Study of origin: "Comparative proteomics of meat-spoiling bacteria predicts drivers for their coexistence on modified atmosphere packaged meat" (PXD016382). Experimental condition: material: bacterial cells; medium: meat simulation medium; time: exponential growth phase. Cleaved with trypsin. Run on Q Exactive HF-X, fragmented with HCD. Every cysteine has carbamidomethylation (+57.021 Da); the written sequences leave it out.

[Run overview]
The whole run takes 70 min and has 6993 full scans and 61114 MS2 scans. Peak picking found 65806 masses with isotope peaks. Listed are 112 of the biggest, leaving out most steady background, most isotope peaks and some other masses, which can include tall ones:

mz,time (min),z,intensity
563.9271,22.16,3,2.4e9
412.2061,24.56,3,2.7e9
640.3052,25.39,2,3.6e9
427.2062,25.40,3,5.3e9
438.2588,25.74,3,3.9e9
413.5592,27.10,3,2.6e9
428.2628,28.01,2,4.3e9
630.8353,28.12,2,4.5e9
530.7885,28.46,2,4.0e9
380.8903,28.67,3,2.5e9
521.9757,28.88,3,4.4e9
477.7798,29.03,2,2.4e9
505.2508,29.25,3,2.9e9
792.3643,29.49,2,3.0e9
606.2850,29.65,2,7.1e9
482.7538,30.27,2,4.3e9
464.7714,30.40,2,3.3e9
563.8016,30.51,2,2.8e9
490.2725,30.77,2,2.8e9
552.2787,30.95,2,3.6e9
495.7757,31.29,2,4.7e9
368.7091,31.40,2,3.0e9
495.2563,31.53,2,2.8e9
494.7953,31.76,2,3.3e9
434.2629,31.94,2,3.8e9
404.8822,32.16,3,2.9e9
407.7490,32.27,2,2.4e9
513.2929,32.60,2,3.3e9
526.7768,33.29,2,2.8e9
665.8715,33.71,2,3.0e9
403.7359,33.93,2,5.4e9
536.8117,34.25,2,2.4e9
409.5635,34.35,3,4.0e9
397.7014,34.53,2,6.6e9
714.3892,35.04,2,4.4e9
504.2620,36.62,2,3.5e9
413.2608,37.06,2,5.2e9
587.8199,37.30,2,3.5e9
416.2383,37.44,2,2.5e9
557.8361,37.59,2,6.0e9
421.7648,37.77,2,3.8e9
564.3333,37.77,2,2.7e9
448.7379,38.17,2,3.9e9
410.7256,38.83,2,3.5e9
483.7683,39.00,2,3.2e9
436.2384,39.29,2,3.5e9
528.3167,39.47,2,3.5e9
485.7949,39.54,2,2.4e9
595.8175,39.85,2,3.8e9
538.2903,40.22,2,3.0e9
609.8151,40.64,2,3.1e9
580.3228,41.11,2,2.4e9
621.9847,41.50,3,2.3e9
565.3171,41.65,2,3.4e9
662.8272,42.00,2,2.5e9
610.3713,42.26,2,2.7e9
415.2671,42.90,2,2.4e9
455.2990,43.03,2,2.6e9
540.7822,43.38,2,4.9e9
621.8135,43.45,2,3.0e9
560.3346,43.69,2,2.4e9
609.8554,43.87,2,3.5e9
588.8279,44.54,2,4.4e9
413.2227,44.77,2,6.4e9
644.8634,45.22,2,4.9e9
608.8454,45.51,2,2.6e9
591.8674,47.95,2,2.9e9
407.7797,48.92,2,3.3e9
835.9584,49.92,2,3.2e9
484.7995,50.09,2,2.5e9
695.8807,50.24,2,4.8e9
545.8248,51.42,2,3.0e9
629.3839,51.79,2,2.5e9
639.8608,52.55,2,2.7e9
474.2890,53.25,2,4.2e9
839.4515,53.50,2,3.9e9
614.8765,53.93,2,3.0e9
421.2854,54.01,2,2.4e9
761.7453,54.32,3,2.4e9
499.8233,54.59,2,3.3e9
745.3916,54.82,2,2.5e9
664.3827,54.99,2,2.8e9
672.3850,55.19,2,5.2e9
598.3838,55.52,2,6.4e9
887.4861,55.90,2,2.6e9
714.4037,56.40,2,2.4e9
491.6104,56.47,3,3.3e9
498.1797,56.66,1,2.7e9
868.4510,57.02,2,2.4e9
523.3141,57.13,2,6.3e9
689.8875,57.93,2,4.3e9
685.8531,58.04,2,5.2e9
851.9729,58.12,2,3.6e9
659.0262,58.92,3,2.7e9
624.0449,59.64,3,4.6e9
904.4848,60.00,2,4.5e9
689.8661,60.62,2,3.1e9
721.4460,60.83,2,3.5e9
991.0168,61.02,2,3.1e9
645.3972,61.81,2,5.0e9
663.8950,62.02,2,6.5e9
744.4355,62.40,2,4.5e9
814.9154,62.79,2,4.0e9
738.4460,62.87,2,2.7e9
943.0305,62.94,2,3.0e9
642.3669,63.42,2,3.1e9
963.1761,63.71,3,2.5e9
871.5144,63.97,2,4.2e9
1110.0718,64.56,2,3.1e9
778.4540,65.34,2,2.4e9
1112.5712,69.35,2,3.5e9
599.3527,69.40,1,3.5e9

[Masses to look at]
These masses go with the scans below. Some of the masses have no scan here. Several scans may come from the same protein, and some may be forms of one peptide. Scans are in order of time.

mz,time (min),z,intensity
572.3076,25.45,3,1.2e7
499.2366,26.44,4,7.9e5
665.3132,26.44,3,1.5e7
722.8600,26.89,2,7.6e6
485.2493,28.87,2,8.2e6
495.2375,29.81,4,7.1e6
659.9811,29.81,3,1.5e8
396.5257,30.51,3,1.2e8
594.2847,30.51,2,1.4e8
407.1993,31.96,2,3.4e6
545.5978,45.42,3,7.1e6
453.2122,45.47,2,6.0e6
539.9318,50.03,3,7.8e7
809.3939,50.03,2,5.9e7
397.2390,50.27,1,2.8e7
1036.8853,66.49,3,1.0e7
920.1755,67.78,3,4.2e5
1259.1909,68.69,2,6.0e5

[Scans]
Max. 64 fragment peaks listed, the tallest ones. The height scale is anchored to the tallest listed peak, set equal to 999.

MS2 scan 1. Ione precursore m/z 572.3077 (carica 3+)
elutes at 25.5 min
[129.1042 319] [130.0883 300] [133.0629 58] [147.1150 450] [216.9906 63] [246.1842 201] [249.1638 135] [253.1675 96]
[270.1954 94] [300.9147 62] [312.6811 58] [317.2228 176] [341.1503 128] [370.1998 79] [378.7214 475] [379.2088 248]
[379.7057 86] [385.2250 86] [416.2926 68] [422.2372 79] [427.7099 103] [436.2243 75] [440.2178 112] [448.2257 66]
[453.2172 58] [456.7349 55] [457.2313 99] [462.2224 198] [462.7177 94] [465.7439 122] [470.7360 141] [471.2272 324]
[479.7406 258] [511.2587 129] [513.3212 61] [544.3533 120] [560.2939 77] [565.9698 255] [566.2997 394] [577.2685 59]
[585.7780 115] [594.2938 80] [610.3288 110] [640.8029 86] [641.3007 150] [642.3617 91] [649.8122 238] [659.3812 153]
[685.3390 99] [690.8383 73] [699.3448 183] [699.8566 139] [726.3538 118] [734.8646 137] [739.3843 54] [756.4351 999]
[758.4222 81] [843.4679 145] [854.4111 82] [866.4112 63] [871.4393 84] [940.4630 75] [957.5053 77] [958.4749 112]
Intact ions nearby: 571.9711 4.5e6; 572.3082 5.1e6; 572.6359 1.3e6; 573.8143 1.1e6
Fragment matches: y1 = 147.12, y2 = 246.18, y3 = 317.22, y4 = 416.29, y5 = 544.35, y6 = 659.38, y7 = 756.44, y7(2+) = 378.72, y8 = 843.47, y8(2+) = 422.24, y9 = 957.51, b2 = 270.20, b3 = 385.23, b4 = 513.32, b5 = 642.36, b7 = 871.44, b7(2+) = 436.22, b8 = 958.47, b8(2+) = 479.74, b10(2+) = 585.78, b11(2+) = 649.81, b12(2+) = 699.34, b13(2+) = 734.86, y1-18 = 129.10, y1-17 = 130.09, b2-17 = 253.17, b5-18(2+) = 312.68, b6-18 = 739.38, b6-18(2+) = 370.20, b7-17 = 854.41, b7-17(2+) = 427.71, b8-18 = 940.46, b8-18(2+) = 470.74, b8-17(2+) = 471.23, b10-17(2+) = 577.27, b11-18(2+) = 640.80, b11-17(2+) = 641.30, b12-17(2+) = 690.84, b13-17(2+) = 726.35, p-18(3+) = 565.97, p-17(3+) = 566.30, int PDQ = 341.15, int PDQV = 440.22, int PDQVA = 511.26, int PDQVAV = 610.33
Top hit: IRDKEDNSPDQVAVK picked at isotope +1
Assignment confidence: 0.99

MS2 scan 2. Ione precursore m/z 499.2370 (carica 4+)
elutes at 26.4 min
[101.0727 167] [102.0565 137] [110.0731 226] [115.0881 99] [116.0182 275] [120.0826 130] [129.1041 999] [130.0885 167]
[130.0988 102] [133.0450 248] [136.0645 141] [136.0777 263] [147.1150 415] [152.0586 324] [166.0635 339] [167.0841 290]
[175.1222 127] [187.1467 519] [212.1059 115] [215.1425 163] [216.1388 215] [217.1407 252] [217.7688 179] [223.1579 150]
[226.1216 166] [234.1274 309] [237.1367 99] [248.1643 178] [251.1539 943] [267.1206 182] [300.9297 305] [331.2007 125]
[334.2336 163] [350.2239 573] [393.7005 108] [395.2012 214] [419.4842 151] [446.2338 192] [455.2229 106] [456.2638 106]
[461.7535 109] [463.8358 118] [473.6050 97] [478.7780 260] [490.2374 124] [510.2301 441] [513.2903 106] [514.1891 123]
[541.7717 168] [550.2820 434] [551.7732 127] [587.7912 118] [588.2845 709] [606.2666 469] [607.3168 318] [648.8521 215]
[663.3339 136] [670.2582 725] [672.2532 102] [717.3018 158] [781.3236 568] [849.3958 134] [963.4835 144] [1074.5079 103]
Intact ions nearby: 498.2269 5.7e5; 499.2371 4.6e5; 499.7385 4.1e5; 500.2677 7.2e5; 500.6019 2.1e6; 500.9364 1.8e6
Fragment matches: y1 = 147.12, y2 = 248.16, y3 = 395.20, y4 = 510.23, y5 = 670.26, b2 = 251.15, b3 = 350.22, b4 = 513.29, b9(2+) = 550.28, y1-18 = 129.10, y1-17 = 130.09, y3-64 = 331.20, y4-64 = 446.23, y5-64 = 606.27, b8-17(2+) = 461.75, b9-17(2+) = 541.77, a2 = 223.16, imm. Q = 101.07, imm. H = 110.07, imm. C(cam) = 133.05, imm. Y = 136.08
Top hit: IHVYSKPNCPQCDM[Oxidation]TK
Assignment confidence: 0.99

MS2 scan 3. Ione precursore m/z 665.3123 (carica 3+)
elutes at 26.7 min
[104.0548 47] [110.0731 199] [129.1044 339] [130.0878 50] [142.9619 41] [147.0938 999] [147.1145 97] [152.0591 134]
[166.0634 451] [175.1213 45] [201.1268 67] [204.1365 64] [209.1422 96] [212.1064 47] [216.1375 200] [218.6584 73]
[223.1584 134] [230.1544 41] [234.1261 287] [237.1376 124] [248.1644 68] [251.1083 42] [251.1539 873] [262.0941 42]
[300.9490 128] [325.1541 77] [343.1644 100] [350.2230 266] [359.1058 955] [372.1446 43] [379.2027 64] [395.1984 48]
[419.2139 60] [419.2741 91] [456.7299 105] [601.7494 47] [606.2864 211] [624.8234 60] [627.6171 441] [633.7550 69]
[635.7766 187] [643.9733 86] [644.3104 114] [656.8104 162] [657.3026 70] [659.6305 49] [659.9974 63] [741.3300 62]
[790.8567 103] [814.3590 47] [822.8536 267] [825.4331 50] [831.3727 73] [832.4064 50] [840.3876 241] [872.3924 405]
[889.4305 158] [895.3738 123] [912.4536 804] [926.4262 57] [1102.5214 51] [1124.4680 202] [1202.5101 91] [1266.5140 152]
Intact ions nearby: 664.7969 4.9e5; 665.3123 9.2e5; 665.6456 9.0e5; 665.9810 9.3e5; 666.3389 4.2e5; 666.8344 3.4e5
Same neutral mass as scan 2, at another charge and at about the same time. Shared peaks include that scan's b2, b3, y1, y2 and y3.
Fragment matches: y1 = 147.11, y2 = 248.16, y3 = 395.20, y7 = 895.37, y10 = 1266.51, y10(2+) = 633.76, y12(2+) = 741.33, y13(2+) = 822.85, y14(2+) = 872.39, y15(3+) = 627.62, b2 = 251.15, b3 = 350.22, y1-18 = 129.10, y1-17 = 130.09, y2-18 = 230.15, y7-64 = 831.37, y10-64 = 1202.51, y13-64(2+) = 790.86, y14-64(2+) = 840.39, a2 = 223.16, p-64(3+) = 643.97, p-17(3+) = 659.63, int YSK = 379.20, imm. M = 104.05, imm. H = 110.07, p-64(3+) 13C = 644.31
Top hit: IHVYSKPNCPQCDM[Oxidation]TK
Assignment confidence: 0.90

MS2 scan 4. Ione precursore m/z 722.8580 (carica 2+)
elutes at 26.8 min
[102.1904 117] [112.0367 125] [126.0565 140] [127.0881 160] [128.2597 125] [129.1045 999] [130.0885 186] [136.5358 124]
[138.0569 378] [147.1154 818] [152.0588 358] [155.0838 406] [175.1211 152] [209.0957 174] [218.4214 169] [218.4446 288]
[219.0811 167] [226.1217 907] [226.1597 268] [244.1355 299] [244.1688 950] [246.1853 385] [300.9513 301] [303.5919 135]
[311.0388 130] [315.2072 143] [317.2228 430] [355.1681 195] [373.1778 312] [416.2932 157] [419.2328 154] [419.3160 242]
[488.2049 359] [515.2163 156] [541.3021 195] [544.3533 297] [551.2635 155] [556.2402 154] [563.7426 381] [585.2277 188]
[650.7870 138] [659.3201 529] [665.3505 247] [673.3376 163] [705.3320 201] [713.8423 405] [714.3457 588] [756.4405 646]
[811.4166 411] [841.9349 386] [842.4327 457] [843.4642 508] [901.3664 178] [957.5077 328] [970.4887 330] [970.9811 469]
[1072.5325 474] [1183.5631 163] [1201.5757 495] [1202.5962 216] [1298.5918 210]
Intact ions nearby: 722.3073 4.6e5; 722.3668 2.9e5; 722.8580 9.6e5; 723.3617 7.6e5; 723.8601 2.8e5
Fragment matches: y1 = 147.12, y2 = 246.19, y3 = 317.22, y4 = 416.29, y5 = 544.35, y7 = 756.44, y8 = 843.46, y9 = 957.51, y10 = 1072.53, y11 = 1201.58, y12(2+) = 665.35, b2 = 244.14, b3 = 373.18, b4 = 488.20, b8 = 901.37, b9(2+) = 515.22, b12 = 1298.59, y1-18 = 129.10, y1-17 = 130.09, y11-18 = 1183.56, b2-18 = 226.12, b3-18 = 355.17, b5-17 = 585.23, b10-17(2+) = 556.24, p-18(2+) = 713.84, p-17(2+) = 714.35
Top hit: DKEDNSPDQVAVK
Assignment confidence: 0.99

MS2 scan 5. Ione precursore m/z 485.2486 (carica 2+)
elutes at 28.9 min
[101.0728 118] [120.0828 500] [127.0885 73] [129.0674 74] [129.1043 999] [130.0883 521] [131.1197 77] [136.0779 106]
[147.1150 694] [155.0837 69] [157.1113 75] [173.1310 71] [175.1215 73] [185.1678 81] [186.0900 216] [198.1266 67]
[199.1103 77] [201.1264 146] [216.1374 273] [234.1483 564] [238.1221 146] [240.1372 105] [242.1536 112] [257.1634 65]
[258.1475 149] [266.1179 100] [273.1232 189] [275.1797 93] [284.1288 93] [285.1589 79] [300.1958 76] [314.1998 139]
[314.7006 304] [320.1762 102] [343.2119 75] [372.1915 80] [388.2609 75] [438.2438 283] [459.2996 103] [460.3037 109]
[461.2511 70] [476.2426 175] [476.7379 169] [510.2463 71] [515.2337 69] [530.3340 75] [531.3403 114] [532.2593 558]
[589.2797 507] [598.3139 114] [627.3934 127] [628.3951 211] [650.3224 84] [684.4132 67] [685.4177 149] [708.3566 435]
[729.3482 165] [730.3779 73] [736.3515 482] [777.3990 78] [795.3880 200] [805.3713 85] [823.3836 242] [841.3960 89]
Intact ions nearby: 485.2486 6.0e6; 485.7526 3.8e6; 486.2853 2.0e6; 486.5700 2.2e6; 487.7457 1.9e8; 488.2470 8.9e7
Fragment matches: y1 = 147.12, y2 = 234.15, y4 = 438.24, y6 = 650.32, b2 = 320.18, b4 = 532.26, b5 = 589.28, b6 = 736.35, b7 = 823.38, y1-18 = 129.10, y1-17 = 130.09, y2-18 = 216.14, b4-17 = 515.23, b7-18 = 805.37, a6 = 708.36, a7 = 795.39, p-18(2+) = 476.24, p-17(2+) = 476.74, imm. F = 120.08, imm. Y = 136.08
Top hit: RYPDGFSK
Assignment confidence: 0.99

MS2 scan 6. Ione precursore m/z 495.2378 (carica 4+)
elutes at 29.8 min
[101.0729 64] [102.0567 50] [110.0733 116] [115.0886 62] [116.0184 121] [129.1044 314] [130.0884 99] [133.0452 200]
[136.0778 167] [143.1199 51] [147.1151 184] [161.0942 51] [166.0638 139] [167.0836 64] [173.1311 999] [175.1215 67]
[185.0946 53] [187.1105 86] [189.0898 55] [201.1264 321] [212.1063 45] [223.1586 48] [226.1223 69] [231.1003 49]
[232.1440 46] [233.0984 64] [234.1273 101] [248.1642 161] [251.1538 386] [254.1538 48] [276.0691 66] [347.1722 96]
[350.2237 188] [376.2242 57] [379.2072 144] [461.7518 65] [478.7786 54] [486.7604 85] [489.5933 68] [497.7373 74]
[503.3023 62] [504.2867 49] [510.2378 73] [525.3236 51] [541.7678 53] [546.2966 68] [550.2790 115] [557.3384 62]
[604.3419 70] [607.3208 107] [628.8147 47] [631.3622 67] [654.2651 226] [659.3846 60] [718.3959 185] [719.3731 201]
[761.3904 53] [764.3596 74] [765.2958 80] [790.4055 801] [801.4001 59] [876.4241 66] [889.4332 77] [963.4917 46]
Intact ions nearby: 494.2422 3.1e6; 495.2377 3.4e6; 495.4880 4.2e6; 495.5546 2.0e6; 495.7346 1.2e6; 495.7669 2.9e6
Relative to scan 3, this peptide measures about 15.99 Da lighter. Shared peaks include scan 3's b2, b3, y1 and y2. Moved by the same mass: scan 3's y3 to 379.21.
Fragment matches: y1 = 147.12, y2 = 248.16, y3 = 379.21, y5 = 654.27, b2 = 251.15, b3 = 350.22, b9(2+) = 550.28, y1-18 = 129.10, y1-17 = 130.09, y6-17 = 765.30, b8-17(2+) = 461.75, b9-17(2+) = 541.77, a2 = 223.16, imm. Q = 101.07, imm. H = 110.07, imm. C(cam) = 133.05, imm. Y = 136.08
Top hit: IHVYSKPNCPQCDMTK
Assignment confidence: 0.90

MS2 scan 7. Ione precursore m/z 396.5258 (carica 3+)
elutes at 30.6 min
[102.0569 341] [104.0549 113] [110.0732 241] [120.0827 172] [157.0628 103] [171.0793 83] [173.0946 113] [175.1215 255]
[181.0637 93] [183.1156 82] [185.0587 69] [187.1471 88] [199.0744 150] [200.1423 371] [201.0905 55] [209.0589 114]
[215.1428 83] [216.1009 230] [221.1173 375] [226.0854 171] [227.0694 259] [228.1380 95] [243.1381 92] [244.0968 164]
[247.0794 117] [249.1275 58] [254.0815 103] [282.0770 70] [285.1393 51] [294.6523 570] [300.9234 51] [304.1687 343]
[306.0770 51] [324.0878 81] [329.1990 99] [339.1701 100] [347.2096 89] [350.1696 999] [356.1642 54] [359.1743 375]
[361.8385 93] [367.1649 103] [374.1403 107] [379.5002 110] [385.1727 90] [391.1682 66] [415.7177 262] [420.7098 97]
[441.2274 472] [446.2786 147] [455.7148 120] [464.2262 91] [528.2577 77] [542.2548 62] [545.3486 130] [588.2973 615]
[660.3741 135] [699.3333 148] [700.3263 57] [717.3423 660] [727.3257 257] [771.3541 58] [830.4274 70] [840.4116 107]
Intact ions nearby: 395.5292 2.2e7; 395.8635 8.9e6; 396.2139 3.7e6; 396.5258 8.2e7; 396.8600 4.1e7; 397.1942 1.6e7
Fragment matches: y1 = 175.12, y2 = 304.17, y3 = 441.23, y3(2+) = 221.12, y4 = 588.30, y4(2+) = 294.65, y5 = 717.34, y5(2+) = 359.17, y6 = 830.43, y6(2+) = 415.72, b2 = 244.10, y5-18 = 699.33, y5-18(2+) = 350.17, y7-17(2+) = 464.23, y8-18(2+) = 528.26, b2-18 = 226.09, b2-17 = 227.07, a2 = 216.10, int NI-28 = 200.14, int IE-28 = 215.14, int NI = 228.14, int IE = 243.14, int FH = 285.14, imm. E = 102.06, imm. H = 110.07, imm. F = 120.08
Top hit: NENIEFHER
Assignment confidence: 0.99

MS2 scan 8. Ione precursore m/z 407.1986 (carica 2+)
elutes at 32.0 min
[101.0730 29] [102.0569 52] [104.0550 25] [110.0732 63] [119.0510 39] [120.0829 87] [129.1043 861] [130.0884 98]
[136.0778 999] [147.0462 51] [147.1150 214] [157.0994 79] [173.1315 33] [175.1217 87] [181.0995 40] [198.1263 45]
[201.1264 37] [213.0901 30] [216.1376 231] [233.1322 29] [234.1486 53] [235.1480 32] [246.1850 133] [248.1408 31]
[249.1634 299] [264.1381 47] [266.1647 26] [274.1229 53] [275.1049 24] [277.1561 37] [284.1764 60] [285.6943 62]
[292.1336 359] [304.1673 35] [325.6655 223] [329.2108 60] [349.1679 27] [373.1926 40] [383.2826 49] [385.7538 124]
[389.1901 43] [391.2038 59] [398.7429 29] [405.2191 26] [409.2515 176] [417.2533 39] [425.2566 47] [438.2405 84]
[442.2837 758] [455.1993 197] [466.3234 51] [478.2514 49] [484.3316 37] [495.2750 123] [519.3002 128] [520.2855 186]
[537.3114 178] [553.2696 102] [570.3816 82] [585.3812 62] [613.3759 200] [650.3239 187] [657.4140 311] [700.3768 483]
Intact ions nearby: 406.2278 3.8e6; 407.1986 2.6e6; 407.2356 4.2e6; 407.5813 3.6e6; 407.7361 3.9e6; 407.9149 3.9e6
Relative to scan 5, this peptide measures about 156.10 Da lighter. Recurring here: that scan's y1, y2, y4 and y6.
Fragment matches: y1 = 147.12, y2 = 234.15, y4 = 438.24, y5 = 553.27, y6 = 650.32, y6(2+) = 325.67, y1-18 = 129.10, y1-17 = 130.09, y2-18 = 216.14, a2 = 233.13, int GFS-18 = 274.12, int GFS = 292.13, imm. F = 120.08, imm. Y = 136.08
Top hit: YPDGFSK
Assignment confidence: 0.99
Likely also present: RLLTELPNHK, charge 3, m/z 407.58; its peaks: y2 = 284.18, b3 = 383.28, b4 = 484.33, y4 = 495.28, b5 = 613.38

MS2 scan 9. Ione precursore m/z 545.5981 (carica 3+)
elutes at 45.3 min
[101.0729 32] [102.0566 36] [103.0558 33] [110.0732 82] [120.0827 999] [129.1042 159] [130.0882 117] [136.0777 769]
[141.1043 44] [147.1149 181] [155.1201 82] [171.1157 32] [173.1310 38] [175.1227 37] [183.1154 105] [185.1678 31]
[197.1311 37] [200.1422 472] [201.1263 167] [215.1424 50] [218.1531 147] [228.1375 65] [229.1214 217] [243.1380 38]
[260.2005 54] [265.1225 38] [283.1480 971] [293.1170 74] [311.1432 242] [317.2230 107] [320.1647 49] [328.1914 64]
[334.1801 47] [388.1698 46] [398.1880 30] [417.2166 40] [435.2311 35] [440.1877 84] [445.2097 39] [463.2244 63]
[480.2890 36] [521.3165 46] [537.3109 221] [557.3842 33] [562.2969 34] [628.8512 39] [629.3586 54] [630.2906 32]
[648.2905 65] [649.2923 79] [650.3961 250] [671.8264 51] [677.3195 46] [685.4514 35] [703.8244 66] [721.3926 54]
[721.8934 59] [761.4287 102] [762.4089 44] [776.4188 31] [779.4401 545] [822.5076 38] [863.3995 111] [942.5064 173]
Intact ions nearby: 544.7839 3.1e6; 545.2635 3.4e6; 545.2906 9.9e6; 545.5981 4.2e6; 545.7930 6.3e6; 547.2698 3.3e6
Fragment matches: y1 = 147.11, y2 = 260.20, y4 = 521.32, y11(2+) = 703.82, b2 = 228.14, y1-18 = 129.10, y1-17 = 130.09, y7-17(2+) = 435.23, y11-64(2+) = 671.83, a2 = 200.14, imm. E = 102.06, imm. H = 110.07, imm. F = 120.08
Top hit: NIM[Oxidation]EDEDHLNFLK picked at isotope +1
Assignment confidence: 0.70

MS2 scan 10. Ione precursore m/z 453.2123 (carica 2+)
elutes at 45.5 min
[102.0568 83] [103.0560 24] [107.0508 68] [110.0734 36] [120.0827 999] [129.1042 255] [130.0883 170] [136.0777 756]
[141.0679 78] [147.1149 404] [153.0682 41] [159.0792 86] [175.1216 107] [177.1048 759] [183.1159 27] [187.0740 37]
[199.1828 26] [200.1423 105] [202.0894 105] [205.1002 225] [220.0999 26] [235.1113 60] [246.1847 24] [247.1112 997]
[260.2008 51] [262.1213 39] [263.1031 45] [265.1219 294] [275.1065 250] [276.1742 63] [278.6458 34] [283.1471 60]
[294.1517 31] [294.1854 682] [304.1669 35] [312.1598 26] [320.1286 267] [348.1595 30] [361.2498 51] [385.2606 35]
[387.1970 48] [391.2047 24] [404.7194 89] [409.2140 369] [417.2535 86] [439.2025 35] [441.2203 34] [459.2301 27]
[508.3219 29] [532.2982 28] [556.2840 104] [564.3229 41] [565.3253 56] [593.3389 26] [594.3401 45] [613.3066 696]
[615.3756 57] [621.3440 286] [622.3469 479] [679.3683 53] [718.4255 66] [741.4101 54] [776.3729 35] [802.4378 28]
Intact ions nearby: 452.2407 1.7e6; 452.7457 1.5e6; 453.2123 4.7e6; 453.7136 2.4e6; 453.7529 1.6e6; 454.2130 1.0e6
Fragment matches: y1 = 147.11, y2 = 294.19, y3 = 409.21, y4 = 556.28, y4(2+) = 278.65, y5 = 613.31, y6 = 776.37, y1-18 = 129.10, y1-17 = 130.09, y2-18 = 276.17, y3-18 = 391.20, b2-18 = 275.11, a1 = 102.06, a2 = 265.12, int GF-28 = 177.10, int GF = 205.10, int GFD = 320.13, imm. F = 120.08, imm. Y = 136.08
Top hit: EYGFDFK
Assignment confidence: 0.99

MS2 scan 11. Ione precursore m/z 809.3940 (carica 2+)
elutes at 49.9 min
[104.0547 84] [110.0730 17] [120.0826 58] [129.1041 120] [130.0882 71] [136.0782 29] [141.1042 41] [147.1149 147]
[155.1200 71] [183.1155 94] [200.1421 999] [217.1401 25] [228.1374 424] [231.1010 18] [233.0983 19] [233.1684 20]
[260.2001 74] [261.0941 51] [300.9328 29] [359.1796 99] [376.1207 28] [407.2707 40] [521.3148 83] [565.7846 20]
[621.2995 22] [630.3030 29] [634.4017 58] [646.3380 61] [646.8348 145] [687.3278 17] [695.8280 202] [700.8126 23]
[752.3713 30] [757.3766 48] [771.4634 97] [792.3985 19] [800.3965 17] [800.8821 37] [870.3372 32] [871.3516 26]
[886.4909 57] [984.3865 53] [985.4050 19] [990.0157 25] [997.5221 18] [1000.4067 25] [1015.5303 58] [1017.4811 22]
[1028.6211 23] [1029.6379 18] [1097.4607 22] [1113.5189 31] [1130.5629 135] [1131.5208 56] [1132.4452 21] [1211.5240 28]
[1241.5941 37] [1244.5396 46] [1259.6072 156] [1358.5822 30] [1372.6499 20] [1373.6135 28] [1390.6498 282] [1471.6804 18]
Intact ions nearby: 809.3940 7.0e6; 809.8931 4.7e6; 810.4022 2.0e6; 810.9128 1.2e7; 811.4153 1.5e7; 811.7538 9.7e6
Fragment matches: y1 = 147.11, y2 = 260.20, y3 = 407.27, y4 = 521.31, y5 = 634.40, y6 = 771.46, y7 = 886.49, y8 = 1015.53, y9 = 1130.56, y9(2+) = 565.78, y10 = 1259.61, y10(2+) = 630.30, y11 = 1390.65, y11(2+) = 695.83, y12(2+) = 752.37, b2 = 228.14, b3 = 359.18, b8 = 984.39, b10 = 1211.52, b11 = 1358.58, b12 = 1471.68, y1-18 = 129.10, y1-17 = 130.09, y8-18 = 997.52, y10-18 = 1241.59, y10-18(2+) = 621.30, y11-18 = 1372.65, y11-17 = 1373.61, a2 = 200.14, p-17(2+) = 800.88, int ME-28 = 233.10, int ME = 261.09, int MED = 376.12, imm. M = 104.05, imm. H = 110.07, imm. F = 120.08
Top hit: NIMEDEDHLNFLK
Assignment confidence: 0.99

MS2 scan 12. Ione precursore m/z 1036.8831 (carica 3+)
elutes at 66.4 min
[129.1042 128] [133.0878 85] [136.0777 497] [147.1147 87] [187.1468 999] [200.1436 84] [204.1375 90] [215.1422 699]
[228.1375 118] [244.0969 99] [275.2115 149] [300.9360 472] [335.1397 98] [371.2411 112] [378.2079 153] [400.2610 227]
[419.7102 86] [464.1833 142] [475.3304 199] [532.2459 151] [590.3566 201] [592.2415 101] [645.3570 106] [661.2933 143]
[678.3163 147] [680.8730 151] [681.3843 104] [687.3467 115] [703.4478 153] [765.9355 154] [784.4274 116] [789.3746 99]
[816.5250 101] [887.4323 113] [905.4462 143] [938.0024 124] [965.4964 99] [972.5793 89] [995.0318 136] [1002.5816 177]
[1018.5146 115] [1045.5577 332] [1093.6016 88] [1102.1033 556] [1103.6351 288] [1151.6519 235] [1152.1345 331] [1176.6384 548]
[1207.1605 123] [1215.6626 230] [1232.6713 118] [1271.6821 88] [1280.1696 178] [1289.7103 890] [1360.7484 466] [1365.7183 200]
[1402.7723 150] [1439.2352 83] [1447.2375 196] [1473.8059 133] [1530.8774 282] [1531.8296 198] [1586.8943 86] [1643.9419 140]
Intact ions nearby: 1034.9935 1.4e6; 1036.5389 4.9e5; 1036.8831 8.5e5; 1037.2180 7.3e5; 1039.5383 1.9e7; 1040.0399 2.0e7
Fragment matches: y1 = 147.11, y2 = 275.21, y4 = 475.33, y5 = 590.36, y6 = 703.45, y7 = 816.53, y9 = 1002.58, y10 = 1103.64, y11 = 1232.67, y12 = 1289.71, y12(2+) = 645.36, y13 = 1360.75, y13(2+) = 680.87, y14 = 1473.81, y15 = 1530.88, y15(2+) = 765.94, y16 = 1643.94, y18(2+) = 938.00, y19(2+) = 995.03, y20(2+) = 1045.56, y21(2+) = 1102.10, y22(2+) = 1151.65, y23(2+) = 1215.66, y24(2+) = 1280.17, y26(2+) = 1365.72, y27(2+) = 1447.24, b2 = 215.14, b3 = 378.21, b6 = 678.32, b8 = 905.45, b9 = 1018.51, y1-18 = 129.10, y7-17(2+) = 400.26, y12-18 = 1271.68, y21-17(2+) = 1093.60, y23-17(2+) = 1207.16, b5-17 = 532.25, b6-17 = 661.29, b8-18 = 887.43, a2 = 187.15, int QV-28 = 200.14, int QV = 228.14, int NE = 244.10, int YGN = 335.14, int YGNE = 464.18, imm. Y = 136.08
Top hit: TLYGNEQVLTNCALGLAGETGELIDSIKK picked at isotope +1
Assignment confidence: 0.99

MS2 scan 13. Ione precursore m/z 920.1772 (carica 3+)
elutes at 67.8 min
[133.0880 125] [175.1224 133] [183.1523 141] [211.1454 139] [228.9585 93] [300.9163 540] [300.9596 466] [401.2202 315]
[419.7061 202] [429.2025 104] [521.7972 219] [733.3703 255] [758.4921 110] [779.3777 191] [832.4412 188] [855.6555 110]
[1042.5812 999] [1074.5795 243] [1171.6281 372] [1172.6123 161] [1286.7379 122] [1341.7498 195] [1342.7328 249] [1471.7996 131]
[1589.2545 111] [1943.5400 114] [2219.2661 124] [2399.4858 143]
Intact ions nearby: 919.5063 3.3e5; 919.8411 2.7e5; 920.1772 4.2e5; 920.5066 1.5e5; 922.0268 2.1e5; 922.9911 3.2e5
Fragment matches: y1 = 175.12, y3 = 401.22, y6 = 733.37, y7 = 832.44, y9 = 1042.58, y9(2+) = 521.80, y10 = 1171.63, y12 = 1341.75, b7 = 779.38, b10 = 1074.58, b12 = 1286.74, int PI-28 = 183.15, int PI = 211.15, int EGIE = 429.20
Top hit: EKGFMSVPVVLVEGIEPIVGFQPER picked at isotope +2
Assignment confidence: 0.90

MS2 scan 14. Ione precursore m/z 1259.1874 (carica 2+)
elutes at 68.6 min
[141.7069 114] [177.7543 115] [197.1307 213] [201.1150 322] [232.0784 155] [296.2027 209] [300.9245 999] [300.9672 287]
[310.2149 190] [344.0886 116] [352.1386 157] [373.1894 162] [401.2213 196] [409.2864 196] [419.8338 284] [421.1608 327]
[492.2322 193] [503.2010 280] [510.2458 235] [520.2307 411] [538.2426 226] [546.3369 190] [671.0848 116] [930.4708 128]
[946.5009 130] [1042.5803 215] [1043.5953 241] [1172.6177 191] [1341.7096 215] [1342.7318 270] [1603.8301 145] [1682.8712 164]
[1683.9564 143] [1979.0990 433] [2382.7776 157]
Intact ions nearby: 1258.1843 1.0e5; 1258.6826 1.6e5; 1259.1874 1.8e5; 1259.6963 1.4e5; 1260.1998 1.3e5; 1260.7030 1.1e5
Fragment matches: y3 = 401.22, y10 = 1172.62, y12 = 1342.73, b3 = 352.14, b5 = 538.24, b4-18 = 421.16, b5-18 = 520.23, a5 = 510.25, int VPV = 296.20, int PVVL = 409.29
Top hit: GFM[Oxidation]SVPVVLVEGIEPIVGFQ[Deamidated]PER picked at isotope +1
Assignment confidence: 0.55
Lower-ranked matches: GFM[Oxidation]SVPVVLVEGIEPIVGFQPER picked at isotope +2 (confidence 0.05)
The extra dalton could be deamidation or an isotope peak.

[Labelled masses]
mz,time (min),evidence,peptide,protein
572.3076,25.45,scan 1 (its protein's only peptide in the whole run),IRDKEDNSPDQVAVK picked at isotope +1,NusG domain II-containing protein (A0A2R8A3E2) (rests on one peptide)
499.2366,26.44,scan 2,IHVYSKPNCPQCDM[Oxidation]TK,NrdH-redoxin (A0A2R7ZU28)
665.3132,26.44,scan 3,IHVYSKPNCPQCDM[Oxidation]TK,NrdH-redoxin (A0A2R7ZU28)
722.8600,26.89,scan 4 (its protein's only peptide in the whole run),DKEDNSPDQVAVK,NusG domain II-containing protein (A0A2R8A3E2) (rests on one peptide)
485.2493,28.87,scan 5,RYPDGFSK,Nucleotide pyrophosphohydrolase (A0A2R8A087)
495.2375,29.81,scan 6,IHVYSKPNCPQCDMTK,NrdH-redoxin (A0A2R7ZU28)
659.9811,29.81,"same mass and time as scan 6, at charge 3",IHVYSKPNCPQCDMTK,NrdH-redoxin (A0A2R7ZU28)
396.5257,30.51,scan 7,NENIEFHER,NrdH-redoxin (A0A2R7ZU28)
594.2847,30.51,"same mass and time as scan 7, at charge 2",NENIEFHER,NrdH-redoxin (A0A2R7ZU28)
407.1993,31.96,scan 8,YPDGFSK,Nucleotide pyrophosphohydrolase (A0A2R8A087)
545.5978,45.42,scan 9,NIM[Oxidation]EDEDHLNFLK picked at isotope +1 (uncertain),"NrdH-redoxin (A0A2R7ZU28), if the peptide is right"
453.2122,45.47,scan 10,EYGFDFK,Osmoprotectant ABC transporter substrate-binding protein (A0A2R8A0Q5)
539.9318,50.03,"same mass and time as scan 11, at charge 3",NIMEDEDHLNFLK,NrdH-redoxin (A0A2R7ZU28)
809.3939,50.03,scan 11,NIMEDEDHLNFLK,NrdH-redoxin (A0A2R7ZU28)
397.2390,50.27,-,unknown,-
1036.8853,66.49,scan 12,TLYGNEQVLTNCALGLAGETGELIDSIKK picked at isotope +1,Nucleotide pyrophosphohydrolase (A0A2R8A087)
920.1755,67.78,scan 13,EKGFMSVPVVLVEGIEPIVGFQPER picked at isotope +2,NrdH-redoxin (A0A2R7ZU28)
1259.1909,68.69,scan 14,GFM[Oxidation]SVPVVLVEGIEPIVGFQ[Deamidated]PER picked at isotope +1 (uncertain),"NrdH-redoxin (A0A2R7ZU28), if the peptide is right"

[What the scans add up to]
- Scans 1 and 4: 2 peptides of NusG domain II-containing protein (MX635_01845, A0A2R8A3E2). These scans cover residues 90-104 of its 142 residues.
- Scans 2, 3, 6, 7, 11 and 13: 4 peptides of NrdH-redoxin (CKN69_03925, A0A2R7ZU28). These scans cover residues 4-19 and 24-70 of its 77 residues. Scans 9 and 14 may belong here too.
- Scans 5, 8 and 12: 3 peptides of Nucleotide pyrophosphohydrolase (CKN69_07675, A0A2R8A087). These scans cover residues 13-41 and 90-97 of its 106 residues.